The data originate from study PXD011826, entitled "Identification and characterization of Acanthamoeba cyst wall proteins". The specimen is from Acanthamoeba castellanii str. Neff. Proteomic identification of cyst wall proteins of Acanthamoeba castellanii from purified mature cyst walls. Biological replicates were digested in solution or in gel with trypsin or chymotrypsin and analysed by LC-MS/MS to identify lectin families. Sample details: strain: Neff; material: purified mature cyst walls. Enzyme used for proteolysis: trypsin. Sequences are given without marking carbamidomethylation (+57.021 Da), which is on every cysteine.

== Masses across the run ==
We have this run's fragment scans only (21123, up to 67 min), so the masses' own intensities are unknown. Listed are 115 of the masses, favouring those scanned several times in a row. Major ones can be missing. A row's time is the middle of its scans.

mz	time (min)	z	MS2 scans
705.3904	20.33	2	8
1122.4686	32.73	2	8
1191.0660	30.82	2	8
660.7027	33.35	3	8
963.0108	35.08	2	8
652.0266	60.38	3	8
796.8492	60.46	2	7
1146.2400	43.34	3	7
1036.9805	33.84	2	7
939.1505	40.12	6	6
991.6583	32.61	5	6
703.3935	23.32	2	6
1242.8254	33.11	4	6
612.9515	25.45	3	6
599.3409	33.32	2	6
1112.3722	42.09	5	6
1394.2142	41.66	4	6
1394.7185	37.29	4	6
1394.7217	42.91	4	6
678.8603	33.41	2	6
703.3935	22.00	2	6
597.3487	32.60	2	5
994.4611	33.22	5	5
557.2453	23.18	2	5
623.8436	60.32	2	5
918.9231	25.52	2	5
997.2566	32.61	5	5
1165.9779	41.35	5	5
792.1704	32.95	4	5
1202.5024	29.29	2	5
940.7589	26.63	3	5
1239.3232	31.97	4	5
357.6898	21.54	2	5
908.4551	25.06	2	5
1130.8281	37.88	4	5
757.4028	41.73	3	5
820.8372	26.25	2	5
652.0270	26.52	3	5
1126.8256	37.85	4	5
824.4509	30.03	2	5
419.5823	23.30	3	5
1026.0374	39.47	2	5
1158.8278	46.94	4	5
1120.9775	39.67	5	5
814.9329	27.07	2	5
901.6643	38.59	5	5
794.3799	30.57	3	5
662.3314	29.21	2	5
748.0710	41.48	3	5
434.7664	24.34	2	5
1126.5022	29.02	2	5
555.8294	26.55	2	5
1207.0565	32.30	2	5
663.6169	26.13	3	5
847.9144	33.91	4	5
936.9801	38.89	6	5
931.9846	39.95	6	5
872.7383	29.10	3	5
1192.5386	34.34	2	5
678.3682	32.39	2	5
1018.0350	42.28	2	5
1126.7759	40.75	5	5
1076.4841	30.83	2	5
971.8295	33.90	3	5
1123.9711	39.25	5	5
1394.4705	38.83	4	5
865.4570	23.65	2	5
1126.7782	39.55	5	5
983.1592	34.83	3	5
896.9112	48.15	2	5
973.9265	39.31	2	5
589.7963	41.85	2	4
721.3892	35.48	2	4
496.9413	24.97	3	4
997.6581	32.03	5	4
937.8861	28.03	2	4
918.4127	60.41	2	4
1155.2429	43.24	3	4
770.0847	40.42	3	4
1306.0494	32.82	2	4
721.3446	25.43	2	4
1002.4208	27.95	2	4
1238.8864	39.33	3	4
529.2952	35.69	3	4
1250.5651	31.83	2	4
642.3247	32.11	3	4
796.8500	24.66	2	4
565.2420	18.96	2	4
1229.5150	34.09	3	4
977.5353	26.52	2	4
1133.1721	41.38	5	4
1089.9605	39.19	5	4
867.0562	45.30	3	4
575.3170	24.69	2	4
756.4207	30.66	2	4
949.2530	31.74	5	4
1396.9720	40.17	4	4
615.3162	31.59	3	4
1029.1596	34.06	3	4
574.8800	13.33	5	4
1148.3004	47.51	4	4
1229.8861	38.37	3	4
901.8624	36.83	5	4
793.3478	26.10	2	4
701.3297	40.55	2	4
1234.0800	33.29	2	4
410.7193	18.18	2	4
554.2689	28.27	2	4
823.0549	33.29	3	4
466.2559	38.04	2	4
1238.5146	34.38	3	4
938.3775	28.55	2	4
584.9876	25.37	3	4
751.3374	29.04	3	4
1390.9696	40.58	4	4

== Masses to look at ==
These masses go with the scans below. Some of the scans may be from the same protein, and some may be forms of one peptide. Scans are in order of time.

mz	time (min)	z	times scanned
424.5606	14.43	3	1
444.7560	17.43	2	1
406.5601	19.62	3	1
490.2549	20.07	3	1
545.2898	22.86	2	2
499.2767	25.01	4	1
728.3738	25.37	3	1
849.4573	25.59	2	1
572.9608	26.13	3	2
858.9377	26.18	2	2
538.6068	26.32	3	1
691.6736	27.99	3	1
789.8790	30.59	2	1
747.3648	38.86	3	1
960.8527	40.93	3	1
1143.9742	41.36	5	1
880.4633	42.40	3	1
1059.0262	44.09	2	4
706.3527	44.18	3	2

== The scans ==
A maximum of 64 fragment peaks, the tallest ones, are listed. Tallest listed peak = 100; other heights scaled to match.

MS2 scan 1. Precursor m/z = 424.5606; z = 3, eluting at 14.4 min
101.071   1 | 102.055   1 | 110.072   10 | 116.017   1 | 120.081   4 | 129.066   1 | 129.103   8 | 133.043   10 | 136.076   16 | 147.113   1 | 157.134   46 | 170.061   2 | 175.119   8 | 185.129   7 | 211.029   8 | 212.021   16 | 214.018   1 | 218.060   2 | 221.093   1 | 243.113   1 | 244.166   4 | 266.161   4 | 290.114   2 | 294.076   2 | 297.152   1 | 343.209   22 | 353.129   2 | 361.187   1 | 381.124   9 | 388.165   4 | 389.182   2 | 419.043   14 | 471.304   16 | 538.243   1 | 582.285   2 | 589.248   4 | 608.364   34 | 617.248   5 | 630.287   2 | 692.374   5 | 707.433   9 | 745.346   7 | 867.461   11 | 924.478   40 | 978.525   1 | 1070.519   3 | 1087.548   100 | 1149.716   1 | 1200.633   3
Explained peaks: 110.072 is immonium H; 133.043 is immonium C(cam); 136.076 is immonium Y; 157.134 is a2; 175.119 is y1; 185.129 is b2; 218.060 is int. GC; 221.093 is int. YG; 266.161 is int. HK; 343.209 is y3; 381.124 is int. YGC; 471.304 is y4; 608.364 is y5; 707.433 is y6; 867.461 is y7; 924.478 is y8; 1070.519 is y9-NH3; 1087.548 is y9; 1200.633 is y10
Best candidate: AIYGCVHKPAR (confidence 99%)
Protein: Pyruvate decarboxylase (ACA1_097280, L8GJP7)

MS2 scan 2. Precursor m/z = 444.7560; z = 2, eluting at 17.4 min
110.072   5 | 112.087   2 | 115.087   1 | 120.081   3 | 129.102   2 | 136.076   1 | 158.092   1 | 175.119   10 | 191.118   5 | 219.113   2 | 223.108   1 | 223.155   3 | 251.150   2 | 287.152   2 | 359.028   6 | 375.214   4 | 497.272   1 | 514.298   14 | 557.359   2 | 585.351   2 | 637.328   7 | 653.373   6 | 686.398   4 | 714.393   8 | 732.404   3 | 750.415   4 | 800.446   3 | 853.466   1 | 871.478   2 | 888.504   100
Explained peaks: 112.087 is immonium R-NH3; 120.081 is immonium F; 158.092 is y1-NH3; 175.119 is y1; 191.118 is a2; 219.113 is b2; 375.214 is b3; 497.272 is y4-NH3; 514.298 is y4; 557.359 is a5; 585.351 is b5; 653.373 is y5-NH3; 686.398 is a6; 714.393 is b6; 800.446 is y6-NH3; 888.504 is precursor
Best candidate: AFRPLER (confidence 99%)
Protein: Uncharacterized protein (ACA1_234780, L8H177)

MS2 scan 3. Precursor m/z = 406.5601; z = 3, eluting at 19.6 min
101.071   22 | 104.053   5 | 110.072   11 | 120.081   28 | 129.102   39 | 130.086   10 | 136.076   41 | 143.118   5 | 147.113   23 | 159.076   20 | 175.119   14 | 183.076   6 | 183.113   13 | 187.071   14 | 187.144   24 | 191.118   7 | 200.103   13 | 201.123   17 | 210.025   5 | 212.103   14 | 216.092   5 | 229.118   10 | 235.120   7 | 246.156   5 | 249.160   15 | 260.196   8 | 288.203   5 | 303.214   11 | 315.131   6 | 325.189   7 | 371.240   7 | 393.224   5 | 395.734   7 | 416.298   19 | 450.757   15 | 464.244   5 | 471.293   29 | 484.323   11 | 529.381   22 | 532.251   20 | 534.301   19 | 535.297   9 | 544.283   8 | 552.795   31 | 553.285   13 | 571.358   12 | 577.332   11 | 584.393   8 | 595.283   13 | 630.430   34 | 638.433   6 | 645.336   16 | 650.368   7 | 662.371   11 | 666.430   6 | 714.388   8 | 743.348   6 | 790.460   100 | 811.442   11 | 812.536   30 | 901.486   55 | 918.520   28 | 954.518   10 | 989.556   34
Explained peaks: 101.071 is immonium Q; 129.102 is y1-H2O; 130.086 is y1-NH3; 147.113 is y1; 159.076 is int. DA-CO; 187.071 is int. DA; 200.103 is int. AQ; 201.123 is a2; 229.118 is b2; 303.214 is y2; 315.131 is int. DAQ; 395.734 is y6 2+; 416.298 is y3; 450.757 is y7-H2O 2+; 484.323 is int. TLLR; 529.381 is y4; 544.283 is y9-NH3 2+; 552.795 is y9 2+; 630.430 is y5; 790.460 is y6; 901.486 is y7-NH3; 918.520 is y7; 989.556 is y8
Best candidate: LDAQCTLLRK (confidence 99%)
Protein: Uncharacterized protein (ACA1_234780, L8H177)

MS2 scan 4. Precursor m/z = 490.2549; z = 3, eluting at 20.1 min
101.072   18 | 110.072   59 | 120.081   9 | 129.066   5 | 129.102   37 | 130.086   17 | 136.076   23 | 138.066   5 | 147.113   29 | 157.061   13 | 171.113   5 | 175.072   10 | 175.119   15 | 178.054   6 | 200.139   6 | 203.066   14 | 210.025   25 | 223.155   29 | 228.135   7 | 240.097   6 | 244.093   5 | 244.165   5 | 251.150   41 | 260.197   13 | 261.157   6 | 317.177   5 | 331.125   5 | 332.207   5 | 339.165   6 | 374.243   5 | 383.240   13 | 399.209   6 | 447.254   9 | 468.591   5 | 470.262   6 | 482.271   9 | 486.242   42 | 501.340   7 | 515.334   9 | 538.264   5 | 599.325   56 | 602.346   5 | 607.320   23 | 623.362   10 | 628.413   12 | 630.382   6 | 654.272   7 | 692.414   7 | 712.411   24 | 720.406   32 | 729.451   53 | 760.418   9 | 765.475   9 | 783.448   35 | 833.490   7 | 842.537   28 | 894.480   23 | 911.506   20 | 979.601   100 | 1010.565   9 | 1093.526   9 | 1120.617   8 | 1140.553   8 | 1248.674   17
Explained peaks: 101.072 is immonium Q; 110.072 is immonium H; 175.072 is a2; 175.119 is y1; 203.066 is b2; 331.125 is b3; 399.209 is y3; 447.254 is y8-H2O 2+; 486.242 is y4; 599.325 is y5; 712.411 is y6; 783.448 is y7; 894.480 is y8-NH3; 911.506 is y8; 1120.617 is y10-H2O; 1248.674 is y11-H2O
Best candidate: SDQQVQAIISHSR (confidence 99%)
Protein: Uncharacterized protein (ACA1_234780, L8H177)

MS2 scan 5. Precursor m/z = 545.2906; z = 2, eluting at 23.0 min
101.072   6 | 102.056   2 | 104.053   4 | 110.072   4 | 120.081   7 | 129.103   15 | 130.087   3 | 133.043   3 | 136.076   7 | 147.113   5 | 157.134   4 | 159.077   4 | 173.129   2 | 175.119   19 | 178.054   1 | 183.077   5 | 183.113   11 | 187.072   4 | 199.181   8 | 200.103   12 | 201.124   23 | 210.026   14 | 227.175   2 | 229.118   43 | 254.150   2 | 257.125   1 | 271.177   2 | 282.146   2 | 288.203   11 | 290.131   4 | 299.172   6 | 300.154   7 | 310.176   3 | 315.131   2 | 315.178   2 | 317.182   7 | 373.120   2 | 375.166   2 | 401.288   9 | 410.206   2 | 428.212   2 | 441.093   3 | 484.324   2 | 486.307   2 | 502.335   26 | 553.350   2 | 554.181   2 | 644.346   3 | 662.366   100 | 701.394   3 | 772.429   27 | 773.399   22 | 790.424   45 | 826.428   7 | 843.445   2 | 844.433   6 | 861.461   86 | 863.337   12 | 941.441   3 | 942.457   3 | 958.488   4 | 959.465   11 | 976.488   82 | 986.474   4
Compared with scan 3, this peptide measures about 128.09 Da lighter. Shared peaks include that scan's b2. Moved by the same mass: that scan's y2 to 175.119 (y1 here), y3 to 288.203 (y2 here), y4 to 401.288 (y3 here), y5 to 502.335 (y4 here), y6 to 662.366 (y5 here).
Explained peaks: 101.072 is immonium Q; 133.043 is immonium C(cam); 159.077 is int. DA-CO; 175.119 is y1; 187.072 is int. DA; 199.181 is int. LL-CO; 200.103 is int. AQ; 201.124 is a2; 227.175 is int. LL; 229.118 is b2; 271.177 is y2-NH3; 282.146 is b3-H2O; 288.203 is y2; 300.154 is b3; 315.131 is int. DAQ; 401.288 is y3; 410.206 is b4-H2O; 428.212 is b4; 484.324 is y4-H2O; 502.335 is y4; 662.366 is y5; 773.399 is y6-NH3; 790.424 is y6; 843.445 is y7-H2O; 844.433 is y7-NH3; 861.461 is y7; 959.465 is y8-NH3; 976.488 is y8
Best candidate: LDAQCTLLR (confidence 99%)
Protein: Uncharacterized protein (ACA1_234780, L8H177)

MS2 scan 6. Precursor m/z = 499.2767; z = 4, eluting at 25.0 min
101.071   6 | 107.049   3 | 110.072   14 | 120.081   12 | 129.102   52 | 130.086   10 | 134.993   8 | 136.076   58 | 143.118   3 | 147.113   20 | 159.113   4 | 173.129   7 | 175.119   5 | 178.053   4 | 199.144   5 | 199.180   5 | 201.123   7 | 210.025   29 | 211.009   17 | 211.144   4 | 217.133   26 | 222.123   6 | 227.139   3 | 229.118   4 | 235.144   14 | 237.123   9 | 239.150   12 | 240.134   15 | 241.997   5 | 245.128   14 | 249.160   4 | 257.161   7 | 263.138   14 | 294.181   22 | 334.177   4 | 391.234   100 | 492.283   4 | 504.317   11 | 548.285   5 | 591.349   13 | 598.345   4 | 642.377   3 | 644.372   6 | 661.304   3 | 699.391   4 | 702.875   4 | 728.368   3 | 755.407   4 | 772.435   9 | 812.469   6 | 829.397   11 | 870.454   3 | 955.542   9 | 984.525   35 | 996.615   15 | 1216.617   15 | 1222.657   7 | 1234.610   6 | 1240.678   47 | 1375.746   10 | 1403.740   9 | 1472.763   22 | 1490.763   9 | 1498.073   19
Explained peaks: 101.071 is immonium Q; 110.072 is immonium H; 120.081 is b2-H2O 2+; 129.102 is y1-H2O; 130.086 is y1-NH3; 136.076 is immonium Y; 147.113 is y1; 173.129 is int. SI-CO; 201.123 is int. SI; 211.144 is int. PL; 217.133 is int. PF-CO; 239.150 is b2-H2O; 240.134 is b2-NH3; 245.128 is int. PF; 257.161 is b2; 294.181 is y2; 391.234 is y3; 504.317 is y4; 591.349 is y5; 598.345 is int. PLLHH; 699.391 is int. PLLHHT; 955.542 is b8; 1222.657 is b11-H2O; 1240.678 is b11; 1375.746 is a12; 1403.740 is b12; 1472.763 is b13-H2O; 1490.763 is b13
Best candidate: KQPLLHHTLGDYSIPFK (confidence 99%)
Protein: Pyruvate decarboxylase (ACA1_097280, L8GJP7)

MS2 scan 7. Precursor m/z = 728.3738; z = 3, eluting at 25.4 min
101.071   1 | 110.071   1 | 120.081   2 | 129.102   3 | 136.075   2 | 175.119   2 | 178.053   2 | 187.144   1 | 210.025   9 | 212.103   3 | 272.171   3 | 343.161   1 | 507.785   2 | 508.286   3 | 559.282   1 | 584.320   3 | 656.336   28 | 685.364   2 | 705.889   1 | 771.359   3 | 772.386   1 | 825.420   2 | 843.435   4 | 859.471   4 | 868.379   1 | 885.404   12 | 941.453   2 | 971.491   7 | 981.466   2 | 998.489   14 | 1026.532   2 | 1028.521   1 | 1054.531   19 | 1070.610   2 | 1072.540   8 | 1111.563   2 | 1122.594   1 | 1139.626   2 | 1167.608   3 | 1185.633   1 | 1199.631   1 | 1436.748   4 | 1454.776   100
Explained peaks: 101.071 is immonium Q; 110.071 is immonium H; 120.081 is immonium F; 175.119 is y1; 272.171 is y2; 343.161 is int. LND; 559.282 is y5; 584.320 is b5; 656.336 is y6; 685.364 is b6; 771.359 is y7; 825.420 is b8-H2O; 843.435 is b8; 868.379 is y8-NH3; 885.404 is y8; 971.491 is b9; 981.466 is y9-NH3; 998.489 is y9; 1054.531 is b10-H2O; 1072.540 is b10; 1111.563 is y10; 1167.608 is b11-H2O; 1185.633 is b11
Best candidate: IFSHVTSAQTILNDPESAPR (confidence 99%)
Protein: Pyruvate decarboxylase (ACA1_097280, L8GJP7)

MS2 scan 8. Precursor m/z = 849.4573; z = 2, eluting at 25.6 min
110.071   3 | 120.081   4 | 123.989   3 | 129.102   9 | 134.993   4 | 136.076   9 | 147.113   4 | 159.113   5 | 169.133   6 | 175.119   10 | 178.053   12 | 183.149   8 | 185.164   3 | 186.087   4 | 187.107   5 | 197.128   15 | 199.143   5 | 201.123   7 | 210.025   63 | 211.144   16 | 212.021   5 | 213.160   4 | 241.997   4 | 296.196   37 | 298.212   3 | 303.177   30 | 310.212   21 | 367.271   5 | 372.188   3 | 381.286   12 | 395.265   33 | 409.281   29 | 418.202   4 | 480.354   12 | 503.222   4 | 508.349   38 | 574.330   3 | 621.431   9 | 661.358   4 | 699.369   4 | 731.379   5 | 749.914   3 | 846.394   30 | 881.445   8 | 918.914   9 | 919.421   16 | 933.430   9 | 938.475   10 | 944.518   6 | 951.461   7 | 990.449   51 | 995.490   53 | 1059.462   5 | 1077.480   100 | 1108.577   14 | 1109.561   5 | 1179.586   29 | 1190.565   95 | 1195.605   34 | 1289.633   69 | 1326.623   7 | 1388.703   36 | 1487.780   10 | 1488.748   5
Explained peaks: 169.133 is int. PV-CO; 175.119 is y1; 183.149 is a2; 185.164 is int. VI-CO; 197.128 is int. PV; 199.143 is int. VV; 201.123 is int. IS; 211.144 is b2; 213.160 is int. VI; 296.196 is int. PVV; 298.212 is int. VVV; 303.177 is y2; 310.212 is b3; 381.286 is a4; 395.265 is int. PVVV; 409.281 is b4; 418.202 is y3; 480.354 is a5; 508.349 is b5; 621.431 is b6; 846.394 is y7; 933.430 is y8; 990.449 is y9; 1059.462 is y10-H2O; 1077.480 is y10; 1190.565 is y11; 1289.633 is y12; 1388.703 is y13; 1487.780 is y14
Best candidate: IPVVVISGSPTTEDQR (confidence 99%)
Protein: Pyruvate decarboxylase (ACA1_097280, L8GJP7)
Likely interfering peptide: SVANMSLGGGYSATLNR (2+), giving 187.107 is b2; 372.188 is b4; 574.330 is y5; 661.358 is y6; 881.445 is y8; 938.475 is y9; 995.490 is y10; 1108.577 is y11; 1195.605 is y12

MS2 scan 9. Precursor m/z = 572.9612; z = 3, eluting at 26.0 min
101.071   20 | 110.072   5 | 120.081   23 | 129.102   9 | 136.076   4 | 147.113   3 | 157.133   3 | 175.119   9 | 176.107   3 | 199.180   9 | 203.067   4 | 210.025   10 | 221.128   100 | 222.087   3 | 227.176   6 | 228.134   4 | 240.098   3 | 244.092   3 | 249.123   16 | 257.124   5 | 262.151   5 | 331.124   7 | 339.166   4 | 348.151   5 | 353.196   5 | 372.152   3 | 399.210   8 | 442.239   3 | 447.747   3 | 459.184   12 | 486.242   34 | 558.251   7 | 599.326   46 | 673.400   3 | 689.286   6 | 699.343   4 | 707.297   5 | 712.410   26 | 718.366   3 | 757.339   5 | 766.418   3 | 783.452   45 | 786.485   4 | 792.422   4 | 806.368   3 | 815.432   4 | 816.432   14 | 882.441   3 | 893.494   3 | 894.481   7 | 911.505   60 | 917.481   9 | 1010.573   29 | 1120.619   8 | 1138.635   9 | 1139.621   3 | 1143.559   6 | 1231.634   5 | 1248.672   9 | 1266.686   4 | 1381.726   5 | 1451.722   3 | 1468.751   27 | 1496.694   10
Against scan 4, this peptide measures about 248.12 Da heavier. Recurring here: scan 4's y1, y3, y4, y5, y6, y7 and y8.
Explained peaks: 101.071 is immonium Q; 110.072 is immonium H; 120.081 is immonium F; 175.119 is y1; 199.180 is int. II-CO; 203.067 is int. SD; 221.128 is a2; 227.176 is int. II; 228.134 is int. QV; 244.092 is int. DQ; 249.123 is b2; 257.124 is int. QQ; 262.151 is y2; 331.124 is int. SDQ; 372.152 is int. DQQ; 399.210 is y3; 447.747 is y8-NH3 2+; 459.184 is int. SDQQ; 486.242 is y4; 599.326 is y5; 689.286 is b6-H2O; 707.297 is b6; 712.410 is y6; 766.418 is y7-NH3; 783.452 is y7; 806.368 is b7; 893.494 is y8-H2O; 894.481 is y8-NH3; 911.505 is y8; 1010.573 is y9; 1120.619 is y10-H2O; 1138.635 is y10; 1231.634 is b11; 1248.672 is y11-H2O; 1266.686 is y11; 1381.726 is y12; 1451.722 is y13-NH3; 1468.751 is y13
Best candidate: TFSDQQVQAIISHSR (confidence 99%)
Protein: Uncharacterized protein (ACA1_234780, L8H177)

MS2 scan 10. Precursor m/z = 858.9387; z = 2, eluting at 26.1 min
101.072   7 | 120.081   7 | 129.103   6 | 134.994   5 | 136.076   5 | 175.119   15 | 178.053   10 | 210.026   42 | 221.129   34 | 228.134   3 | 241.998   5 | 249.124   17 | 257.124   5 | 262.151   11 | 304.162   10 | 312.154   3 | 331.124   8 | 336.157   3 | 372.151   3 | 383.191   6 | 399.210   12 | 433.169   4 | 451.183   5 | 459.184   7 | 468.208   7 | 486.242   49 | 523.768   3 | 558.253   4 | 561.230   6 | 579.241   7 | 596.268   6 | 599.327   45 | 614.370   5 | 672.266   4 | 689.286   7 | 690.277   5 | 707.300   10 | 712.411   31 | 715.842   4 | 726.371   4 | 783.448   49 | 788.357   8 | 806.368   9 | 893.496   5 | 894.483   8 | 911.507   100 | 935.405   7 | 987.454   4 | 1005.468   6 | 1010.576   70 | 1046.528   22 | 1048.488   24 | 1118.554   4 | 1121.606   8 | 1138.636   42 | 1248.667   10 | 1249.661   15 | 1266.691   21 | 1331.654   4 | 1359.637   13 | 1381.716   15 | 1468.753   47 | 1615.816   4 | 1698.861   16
Same neutral mass as scan 9, at another charge and at about the same time. Recurring here: that scan's y6, y7, y8, y9, y10, y11, y12 and y13.
Explained peaks: 101.072 is immonium Q; 120.081 is immonium F; 175.119 is y1; 221.129 is a2; 228.134 is int. QV; 249.124 is b2; 257.124 is int. QQ; 262.151 is y2; 331.124 is int. SDQ; 336.157 is b3; 372.151 is int. DQQ; 399.210 is y3; 433.169 is b4-H2O; 451.183 is b4; 459.184 is int. SDQQ; 486.242 is y4; 561.230 is b5-H2O; 579.241 is b5; 599.327 is y5; 689.286 is b6-H2O; 690.277 is b6-NH3; 707.300 is b6; 712.411 is y6; 726.371 is y13-NH3 2+; 783.448 is y7; 788.357 is b7-H2O; 806.368 is b7; 893.496 is y8-H2O; 894.483 is y8-NH3; 911.507 is y8; 987.454 is b9-H2O; 1005.468 is b9; 1010.576 is y9; 1118.554 is b10; 1121.606 is y10-NH3; 1138.636 is y10; 1249.661 is y11-NH3; 1266.691 is y11; 1381.716 is y12; 1468.753 is y13; 1615.816 is y14
Best candidate: TFSDQQVQAIISHSR (confidence 99%)
Protein: Uncharacterized protein (ACA1_234780, L8H177)

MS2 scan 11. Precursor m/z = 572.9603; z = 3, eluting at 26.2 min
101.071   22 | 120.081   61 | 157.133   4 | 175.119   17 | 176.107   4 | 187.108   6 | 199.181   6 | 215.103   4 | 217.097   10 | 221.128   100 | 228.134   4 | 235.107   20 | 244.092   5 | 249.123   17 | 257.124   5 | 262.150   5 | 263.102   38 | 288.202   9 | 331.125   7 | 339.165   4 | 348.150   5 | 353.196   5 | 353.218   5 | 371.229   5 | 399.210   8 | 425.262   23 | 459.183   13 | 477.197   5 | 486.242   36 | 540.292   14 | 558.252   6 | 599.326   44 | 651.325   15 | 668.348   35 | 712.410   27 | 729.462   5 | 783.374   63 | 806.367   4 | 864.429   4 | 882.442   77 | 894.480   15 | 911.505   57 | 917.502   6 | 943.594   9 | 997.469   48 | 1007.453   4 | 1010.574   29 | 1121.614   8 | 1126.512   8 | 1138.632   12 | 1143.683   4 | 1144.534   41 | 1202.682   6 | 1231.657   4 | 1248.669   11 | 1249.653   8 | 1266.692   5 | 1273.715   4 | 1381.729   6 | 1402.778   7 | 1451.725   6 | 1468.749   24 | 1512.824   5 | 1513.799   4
The same precursor as scan 9 and at about the same time. The peaks in common include that scan's y5, y6, y8, y9, y10, y11, y12 and y13.
Explained peaks: 101.071 is immonium Q; 120.081 is immonium F; 175.119 is y1; 217.097 is int. FS-H2O; 221.128 is a2; 228.134 is int. QV; 235.107 is int. FS; 244.092 is int. DQ; 249.123 is b2; 257.124 is int. QQ; 262.150 is y2; 331.125 is int. SDQ; 399.210 is y3; 459.183 is int. SDQQ; 486.242 is y4; 599.326 is y5; 712.410 is y6; 806.367 is b7; 894.480 is y8-NH3; 911.505 is y8; 1010.574 is y9; 1121.614 is y10-NH3; 1138.632 is y10; 1248.669 is y11-H2O; 1249.653 is y11-NH3; 1266.692 is y11; 1381.729 is y12; 1451.725 is y13-NH3; 1468.749 is y13
Best candidate: TFSDQQVQAIISHSR (confidence 99%)
Protein: Uncharacterized protein (ACA1_234780, L8H177)

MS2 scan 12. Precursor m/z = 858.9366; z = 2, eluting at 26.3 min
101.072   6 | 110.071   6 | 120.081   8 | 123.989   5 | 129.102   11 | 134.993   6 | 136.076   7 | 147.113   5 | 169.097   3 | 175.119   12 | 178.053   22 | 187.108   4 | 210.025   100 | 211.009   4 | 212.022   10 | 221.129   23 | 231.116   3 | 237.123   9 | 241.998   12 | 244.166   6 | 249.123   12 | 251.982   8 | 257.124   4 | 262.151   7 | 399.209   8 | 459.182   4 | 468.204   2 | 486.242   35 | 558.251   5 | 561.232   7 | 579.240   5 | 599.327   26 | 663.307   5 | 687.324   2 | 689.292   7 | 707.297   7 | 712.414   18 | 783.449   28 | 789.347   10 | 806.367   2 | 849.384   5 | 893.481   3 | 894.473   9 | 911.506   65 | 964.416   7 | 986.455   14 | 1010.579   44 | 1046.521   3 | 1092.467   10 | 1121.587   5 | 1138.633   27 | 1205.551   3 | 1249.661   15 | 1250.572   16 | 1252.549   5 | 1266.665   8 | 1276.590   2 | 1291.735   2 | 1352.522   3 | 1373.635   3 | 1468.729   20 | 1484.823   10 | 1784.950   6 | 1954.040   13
The same neutral mass as scan 11, at another charge and at about the same time. Shared peaks include that scan's y2, y3, y4, y5, y6, y8, y9 and y10.
Explained peaks: 101.072 is immonium Q; 110.071 is immonium H; 120.081 is immonium F; 175.119 is y1; 221.129 is a2; 231.116 is b2-H2O; 249.123 is b2; 257.124 is int. QQ; 262.151 is y2; 399.209 is y3; 459.182 is int. SDQQ; 486.242 is y4; 561.232 is b5-H2O; 579.240 is b5; 599.327 is y5; 689.292 is b6-H2O; 707.297 is b6; 712.414 is y6; 783.449 is y7; 789.347 is b7-NH3; 806.367 is b7; 894.473 is y8-NH3; 911.506 is y8; 1010.579 is y9; 1138.633 is y10; 1249.661 is y11-NH3
Best candidate: TFSDQQVQAIISHSR (confidence 99%)
Protein: Uncharacterized protein (ACA1_234780, L8H177)

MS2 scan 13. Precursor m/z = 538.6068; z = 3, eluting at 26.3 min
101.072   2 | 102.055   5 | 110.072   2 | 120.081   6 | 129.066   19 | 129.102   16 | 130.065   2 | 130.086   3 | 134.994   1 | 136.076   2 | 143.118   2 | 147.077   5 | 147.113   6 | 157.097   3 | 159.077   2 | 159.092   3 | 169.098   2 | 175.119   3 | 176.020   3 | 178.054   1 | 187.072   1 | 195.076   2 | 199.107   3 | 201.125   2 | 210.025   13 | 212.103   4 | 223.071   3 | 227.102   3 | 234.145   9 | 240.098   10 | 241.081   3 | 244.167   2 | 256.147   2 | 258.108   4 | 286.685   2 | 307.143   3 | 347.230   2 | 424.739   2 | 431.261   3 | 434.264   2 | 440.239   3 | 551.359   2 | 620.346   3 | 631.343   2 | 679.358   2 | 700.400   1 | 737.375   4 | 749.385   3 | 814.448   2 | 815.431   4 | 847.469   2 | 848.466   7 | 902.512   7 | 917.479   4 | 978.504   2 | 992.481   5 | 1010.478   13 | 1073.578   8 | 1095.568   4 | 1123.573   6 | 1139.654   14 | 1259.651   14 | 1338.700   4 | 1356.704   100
Explained peaks: 101.072 is immonium Q; 102.055 is a1; 129.102 is y1-H2O; 130.086 is y1-NH3; 147.113 is y1; 159.092 is immonium W; 169.098 is int. PA; 201.125 is int. SL; 234.145 is y2; 240.098 is b2-H2O; 241.081 is b2-NH3; 258.108 is b2; 347.230 is y3; 434.264 is y4; 440.239 is int. PWR; 620.346 is y5; 737.375 is int. PWRPAE; 749.385 is y6; 917.479 is y8; 1073.578 is y9; 1259.651 is y10; 1338.700 is y11-H2O; 1356.704 is y11
Best candidate: EQPWRPAEWSLSK (confidence 99%)
Protein: Uncharacterized protein (ACA1_234780, L8H177)

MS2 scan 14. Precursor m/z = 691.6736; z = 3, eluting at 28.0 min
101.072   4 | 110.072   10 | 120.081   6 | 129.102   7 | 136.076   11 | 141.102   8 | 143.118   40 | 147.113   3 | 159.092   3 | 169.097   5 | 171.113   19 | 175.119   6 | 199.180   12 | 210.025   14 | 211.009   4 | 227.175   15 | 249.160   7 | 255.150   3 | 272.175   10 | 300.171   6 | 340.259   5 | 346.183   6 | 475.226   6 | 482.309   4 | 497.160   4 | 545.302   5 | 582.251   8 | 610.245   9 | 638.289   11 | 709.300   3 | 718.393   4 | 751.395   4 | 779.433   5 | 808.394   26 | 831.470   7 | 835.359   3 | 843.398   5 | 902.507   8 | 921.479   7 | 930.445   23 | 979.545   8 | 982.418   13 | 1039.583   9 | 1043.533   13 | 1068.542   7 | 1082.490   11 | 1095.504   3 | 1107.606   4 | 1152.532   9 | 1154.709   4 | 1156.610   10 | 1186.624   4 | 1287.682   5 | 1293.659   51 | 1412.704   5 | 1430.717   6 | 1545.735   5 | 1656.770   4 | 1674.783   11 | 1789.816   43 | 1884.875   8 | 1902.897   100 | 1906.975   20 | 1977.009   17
Explained peaks: 101.072 is immonium Q; 110.072 is immonium H; 120.081 is immonium F; 136.076 is immonium Y; 143.118 is a2; 171.113 is b2; 175.119 is y1; 346.183 is y3; 475.226 is y4; 497.160 is int. DEDH; 638.289 is y5; 808.394 is y7; 921.479 is y8; 1068.542 is y9; 1152.532 is b10; 1293.659 is y11; 1412.704 is y12-H2O; 1430.717 is y12; 1545.735 is y13; 1656.770 is y14-H2O; 1674.783 is y14; 1789.816 is y15; 1884.875 is y16-H2O; 1902.897 is y16
Best candidate: AVIDEDHPQFIGLYEGNR (confidence 99%)
Protein: Pyruvate decarboxylase (ACA1_097280, L8GJP7)

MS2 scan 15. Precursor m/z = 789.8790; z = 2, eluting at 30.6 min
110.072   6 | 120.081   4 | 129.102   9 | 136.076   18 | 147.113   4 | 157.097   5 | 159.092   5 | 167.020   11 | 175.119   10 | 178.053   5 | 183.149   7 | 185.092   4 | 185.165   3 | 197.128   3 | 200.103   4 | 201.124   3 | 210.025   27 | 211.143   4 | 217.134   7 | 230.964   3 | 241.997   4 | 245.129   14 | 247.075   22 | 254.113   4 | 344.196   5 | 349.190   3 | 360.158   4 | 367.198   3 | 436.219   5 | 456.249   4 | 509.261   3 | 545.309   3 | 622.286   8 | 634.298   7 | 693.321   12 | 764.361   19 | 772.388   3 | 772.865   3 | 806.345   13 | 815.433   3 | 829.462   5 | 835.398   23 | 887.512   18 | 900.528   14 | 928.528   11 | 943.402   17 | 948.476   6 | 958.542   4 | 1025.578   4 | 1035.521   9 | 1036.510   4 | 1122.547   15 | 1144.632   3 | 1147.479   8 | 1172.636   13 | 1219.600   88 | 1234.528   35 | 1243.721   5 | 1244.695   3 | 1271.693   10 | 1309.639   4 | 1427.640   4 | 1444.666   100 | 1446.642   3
Explained peaks: 129.102 is y1-H2O; 147.113 is y1; 200.103 is int. AAG; 201.124 is y2-NH3; 247.075 is b2; 349.190 is y3; 360.158 is b3; 436.219 is y4; 622.286 is y6; 693.321 is y7; 764.361 is y8; 835.398 is y9; 948.476 is y10; 1035.521 is y11; 1122.547 is y12; 1219.600 is y13
Best candidate: MDIPSSLAAAGESMAK (confidence 99%)
Protein: Pyruvate decarboxylase (ACA1_097280, L8GJP7)

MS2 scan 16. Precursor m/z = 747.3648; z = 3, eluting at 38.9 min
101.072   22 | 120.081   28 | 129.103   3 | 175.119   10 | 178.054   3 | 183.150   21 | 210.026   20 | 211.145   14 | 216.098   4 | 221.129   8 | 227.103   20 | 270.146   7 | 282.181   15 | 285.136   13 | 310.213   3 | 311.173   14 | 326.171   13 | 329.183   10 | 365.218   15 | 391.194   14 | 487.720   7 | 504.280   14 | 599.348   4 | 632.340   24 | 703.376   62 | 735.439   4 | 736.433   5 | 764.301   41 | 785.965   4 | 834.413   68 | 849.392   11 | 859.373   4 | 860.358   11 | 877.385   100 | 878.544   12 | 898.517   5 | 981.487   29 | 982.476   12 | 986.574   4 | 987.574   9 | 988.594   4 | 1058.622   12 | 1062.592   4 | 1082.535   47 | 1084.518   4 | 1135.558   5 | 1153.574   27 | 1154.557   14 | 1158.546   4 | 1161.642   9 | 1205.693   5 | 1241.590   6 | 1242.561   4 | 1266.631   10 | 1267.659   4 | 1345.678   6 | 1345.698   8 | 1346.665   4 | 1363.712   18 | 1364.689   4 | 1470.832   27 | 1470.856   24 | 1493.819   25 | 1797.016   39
Explained peaks: 101.072 is immonium Q; 120.081 is immonium F; 175.119 is y1; 183.150 is int. IP-CO; 211.145 is int. IP; 282.181 is int. PLA; 285.136 is b2; 311.173 is int. QLS-H2O; 329.183 is int. QLS; 391.194 is y3; 487.720 is b8 2+; 504.280 is y4; 632.340 is y5; 703.376 is y6; 764.301 is b6; 834.413 is y7; 849.392 is a7; 859.373 is b7-H2O; 860.358 is b7-NH3; 877.385 is b7; 981.487 is y8; 1082.535 is y9; 1135.558 is y10-H2O; 1153.574 is y10; 1158.546 is b10; 1241.590 is b11-H2O; 1345.698 is y12-H2O; 1346.665 is y12-NH3; 1363.712 is y12
Best candidate: FHSYDNIPLATFMAQLSER (confidence 99%)
Protein: Pyruvate decarboxylase (ACA1_097280, L8GJP7)

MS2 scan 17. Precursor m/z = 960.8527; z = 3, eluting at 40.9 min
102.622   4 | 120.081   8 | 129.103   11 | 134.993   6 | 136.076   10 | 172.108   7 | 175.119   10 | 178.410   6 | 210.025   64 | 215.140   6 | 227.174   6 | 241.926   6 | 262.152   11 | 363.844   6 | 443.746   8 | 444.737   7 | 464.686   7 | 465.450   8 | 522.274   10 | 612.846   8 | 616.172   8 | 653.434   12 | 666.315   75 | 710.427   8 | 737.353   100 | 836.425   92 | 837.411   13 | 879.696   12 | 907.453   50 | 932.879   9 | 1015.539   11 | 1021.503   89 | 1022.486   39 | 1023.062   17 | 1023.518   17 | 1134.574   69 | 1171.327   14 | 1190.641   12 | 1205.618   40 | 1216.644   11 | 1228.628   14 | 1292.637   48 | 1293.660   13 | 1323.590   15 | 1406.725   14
Explained peaks: 120.081 is immonium F; 136.076 is immonium Y; 175.119 is y1; 522.274 is y4; 653.434 is b7; 666.315 is y6; 737.353 is y7; 836.425 is y8; 837.411 is y17-NH3 2+; 907.453 is y9; 1021.503 is y10; 1023.062 is b21 2+; 1134.574 is y11; 1205.618 is y12; 1292.637 is y13
Best candidate: IKGLAAVTTTYAVGELSALNAVAGSFAER (confidence 90%)
Protein: Pyruvate decarboxylase (ACA1_097280, L8GJP7)

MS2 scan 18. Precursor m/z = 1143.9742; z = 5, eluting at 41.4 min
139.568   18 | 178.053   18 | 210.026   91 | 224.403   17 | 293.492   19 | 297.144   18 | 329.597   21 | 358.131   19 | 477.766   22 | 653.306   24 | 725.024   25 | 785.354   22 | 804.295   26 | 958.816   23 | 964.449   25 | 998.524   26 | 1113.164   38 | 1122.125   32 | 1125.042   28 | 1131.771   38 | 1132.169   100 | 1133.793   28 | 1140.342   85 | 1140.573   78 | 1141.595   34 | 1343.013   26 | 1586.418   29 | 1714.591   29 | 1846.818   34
Explained peaks: no assignments
Best candidate: unknown

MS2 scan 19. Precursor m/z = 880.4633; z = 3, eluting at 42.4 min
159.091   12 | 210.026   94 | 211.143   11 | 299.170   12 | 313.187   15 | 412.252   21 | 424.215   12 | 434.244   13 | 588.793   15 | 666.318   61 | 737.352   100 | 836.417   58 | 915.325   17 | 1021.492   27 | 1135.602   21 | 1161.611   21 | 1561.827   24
Compared with scan 17, this peptide measures about 241.17 Da lighter. Shared peaks include scan 17's y6, y7, y8 and y10.
Explained peaks: 299.170 is int. ALN; 313.187 is b4; 412.252 is b5; 666.318 is y6; 737.352 is y7; 836.417 is y8; 1021.492 is y10
Best candidate: GLAAVTTTYAVGELSALNAVAGSFAER (confidence 60%); alternatively other (confidence 40%)
Protein: Pyruvate decarboxylase (ACA1_097280, L8GJP7), if the peptide is right

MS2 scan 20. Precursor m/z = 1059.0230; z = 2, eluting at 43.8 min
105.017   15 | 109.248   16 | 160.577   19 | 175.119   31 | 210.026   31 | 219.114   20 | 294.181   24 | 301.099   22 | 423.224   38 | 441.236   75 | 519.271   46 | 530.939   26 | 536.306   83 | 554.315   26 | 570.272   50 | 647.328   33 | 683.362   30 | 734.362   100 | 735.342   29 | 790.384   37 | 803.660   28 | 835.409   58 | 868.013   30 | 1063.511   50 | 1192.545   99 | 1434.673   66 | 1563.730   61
Explained peaks: 175.119 is y1; 423.224 is b4-H2O; 441.236 is b4; 519.271 is y4; 536.306 is b5-H2O; 554.315 is b5; 647.328 is y5; 683.362 is b6; 734.362 is y6; 835.409 is y7; 1063.511 is y9; 1434.673 is y12; 1563.730 is y13
Best candidate: [Acetyl]-SLPTIEELEDLTSQCLAR (confidence 99%)
Protein: Uncharacterized protein (ACA1_234780, L8H177)

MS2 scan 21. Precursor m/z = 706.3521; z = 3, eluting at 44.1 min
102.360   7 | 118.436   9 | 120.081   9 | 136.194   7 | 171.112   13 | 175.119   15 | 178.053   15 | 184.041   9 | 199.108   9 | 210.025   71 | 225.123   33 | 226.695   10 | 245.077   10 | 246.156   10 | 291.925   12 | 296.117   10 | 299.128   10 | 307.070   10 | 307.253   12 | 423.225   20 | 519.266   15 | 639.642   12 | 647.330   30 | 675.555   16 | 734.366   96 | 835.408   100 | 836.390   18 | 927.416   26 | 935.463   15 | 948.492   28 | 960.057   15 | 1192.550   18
Same neutral mass as scan 20, at another charge and at about the same time. The peaks in common include scan 20's y1, y4, y5, y6 and y7.
Explained peaks: 171.112 is int. PT-CO; 175.119 is y1; 199.108 is int. PT; 225.123 is b2-H2O; 245.077 is int. ED; 246.156 is y2; 423.225 is b4-H2O; 519.266 is y4; 647.330 is y5; 734.366 is y6; 835.408 is y7; 948.492 is y8
Best candidate: [Acetyl]-SLPTIEELEDLTSQCLAR (confidence 90%)
Protein: Uncharacterized protein (ACA1_234780, L8H177)

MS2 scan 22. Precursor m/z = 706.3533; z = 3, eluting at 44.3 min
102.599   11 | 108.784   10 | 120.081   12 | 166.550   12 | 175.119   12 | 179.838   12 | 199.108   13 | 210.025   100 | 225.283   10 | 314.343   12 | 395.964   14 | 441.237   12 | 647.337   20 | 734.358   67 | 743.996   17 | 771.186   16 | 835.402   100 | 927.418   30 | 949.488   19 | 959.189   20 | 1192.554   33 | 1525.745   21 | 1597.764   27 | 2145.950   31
Same precursor as scan 21 and at about the same time. Shared peaks include scan 21's y1, y5, y6 and y7.
Explained peaks: 175.119 is y1; 441.237 is b4; 647.337 is y5; 734.358 is y6; 835.402 is y7; 1192.554 is y10
Best candidate: [Acetyl]-SLPTIEELEDLTSQCLAR (confidence 90%)
Protein: Uncharacterized protein (ACA1_234780, L8H177)

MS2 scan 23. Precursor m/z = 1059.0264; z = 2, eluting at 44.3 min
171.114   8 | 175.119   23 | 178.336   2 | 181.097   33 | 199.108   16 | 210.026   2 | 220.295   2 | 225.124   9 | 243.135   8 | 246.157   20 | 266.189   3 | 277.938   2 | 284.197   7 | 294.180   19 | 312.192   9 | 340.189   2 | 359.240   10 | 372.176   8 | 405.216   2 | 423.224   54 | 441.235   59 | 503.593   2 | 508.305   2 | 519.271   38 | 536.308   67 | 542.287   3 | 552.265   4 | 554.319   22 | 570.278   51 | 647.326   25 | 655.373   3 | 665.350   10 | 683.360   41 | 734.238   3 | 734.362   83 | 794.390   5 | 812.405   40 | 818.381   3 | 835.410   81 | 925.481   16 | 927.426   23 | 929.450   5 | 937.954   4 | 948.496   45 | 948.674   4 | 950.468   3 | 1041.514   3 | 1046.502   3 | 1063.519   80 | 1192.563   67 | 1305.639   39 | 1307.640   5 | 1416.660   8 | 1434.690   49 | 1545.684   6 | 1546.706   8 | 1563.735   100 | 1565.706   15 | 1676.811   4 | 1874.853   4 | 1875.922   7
Same neutral mass as scan 22, at another charge and at about the same time. The peaks in common include scan 22's b4, y1, y5, y6, y7 and y10.
Explained peaks: 171.114 is int. PT-CO; 175.119 is y1; 181.097 is int. PT-H2O; 199.108 is int. PT; 225.124 is b2-H2O; 243.135 is b2; 246.157 is y2; 312.192 is a3; 340.189 is b3; 359.240 is y3; 372.176 is int. IEE; 423.224 is b4-H2O; 441.235 is b4; 519.271 is y4; 536.308 is b5-H2O; 554.319 is b5; 570.278 is int. PTIEE; 647.326 is y5; 665.350 is b6-H2O; 683.360 is b6; 734.362 is y6; 794.390 is b7-H2O; 812.405 is b7; 818.381 is y7-NH3; 835.410 is y7; 925.481 is b8; 929.450 is y16-NH3 2+; 937.954 is y16 2+; 948.496 is y8; 1046.502 is y9-NH3; 1063.519 is y9; 1192.563 is y10; 1305.639 is y11; 1434.690 is y12; 1546.706 is y13-NH3; 1563.735 is y13; 1676.811 is y14
Best candidate: [Acetyl]-SLPTIEELEDLTSQCLAR (confidence 99%)
Protein: Uncharacterized protein (ACA1_234780, L8H177)

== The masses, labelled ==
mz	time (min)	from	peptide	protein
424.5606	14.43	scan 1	AIYGCVHKPAR	Pyruvate decarboxylase (L8GJP7)
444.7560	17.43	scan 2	AFRPLER	Uncharacterized protein (L8H177)
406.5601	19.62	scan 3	LDAQCTLLRK	Uncharacterized protein (L8H177)
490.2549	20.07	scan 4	SDQQVQAIISHSR	Uncharacterized protein (L8H177)
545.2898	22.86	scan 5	LDAQCTLLR	Uncharacterized protein (L8H177)
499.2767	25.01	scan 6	KQPLLHHTLGDYSIPFK	Pyruvate decarboxylase (L8GJP7)
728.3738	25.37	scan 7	IFSHVTSAQTILNDPESAPR	Pyruvate decarboxylase (L8GJP7)
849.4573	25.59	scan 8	IPVVVISGSPTTEDQR	Pyruvate decarboxylase (L8GJP7)
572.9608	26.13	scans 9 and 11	TFSDQQVQAIISHSR	Uncharacterized protein (L8H177)
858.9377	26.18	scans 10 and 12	TFSDQQVQAIISHSR	Uncharacterized protein (L8H177)
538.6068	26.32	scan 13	EQPWRPAEWSLSK	Uncharacterized protein (L8H177)
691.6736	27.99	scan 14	AVIDEDHPQFIGLYEGNR	Pyruvate decarboxylase (L8GJP7)
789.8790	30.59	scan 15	MDIPSSLAAAGESMAK	Pyruvate decarboxylase (L8GJP7)
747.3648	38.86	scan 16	FHSYDNIPLATFMAQLSER	Pyruvate decarboxylase (L8GJP7)
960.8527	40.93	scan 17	IKGLAAVTTTYAVGELSALNAVAGSFAER	Pyruvate decarboxylase (L8GJP7)
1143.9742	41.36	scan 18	no label	-
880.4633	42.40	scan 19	GLAAVTTTYAVGELSALNAVAGSFAER (uncertain)	Pyruvate decarboxylase (L8GJP7), if the peptide is right
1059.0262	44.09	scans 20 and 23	[Acetyl]-SLPTIEELEDLTSQCLAR	Uncharacterized protein (L8H177)
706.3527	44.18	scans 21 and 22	[Acetyl]-SLPTIEELEDLTSQCLAR	Uncharacterized protein (L8H177)

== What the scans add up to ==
- Scans 1, 6, 7, 8, 14, 15, 16 and 17: 8 peptides of Pyruvate decarboxylase (ACA1_097280, L8GJP7). These scans cover residues 68-149, 251-268, 319-337, 351-361 and 561-576 of its 582 residues. Scan 19 may belong here too.
- Scans 2, 3, 4, 5, 9, 10, 11, 12, 13, 20, 21, 22 and 23: 7 peptides of Uncharacterized protein (ACA1_234780, L8H177). These scans cover residues 2-34, 77-89, 150-159 and 193-199 of its 227 residues.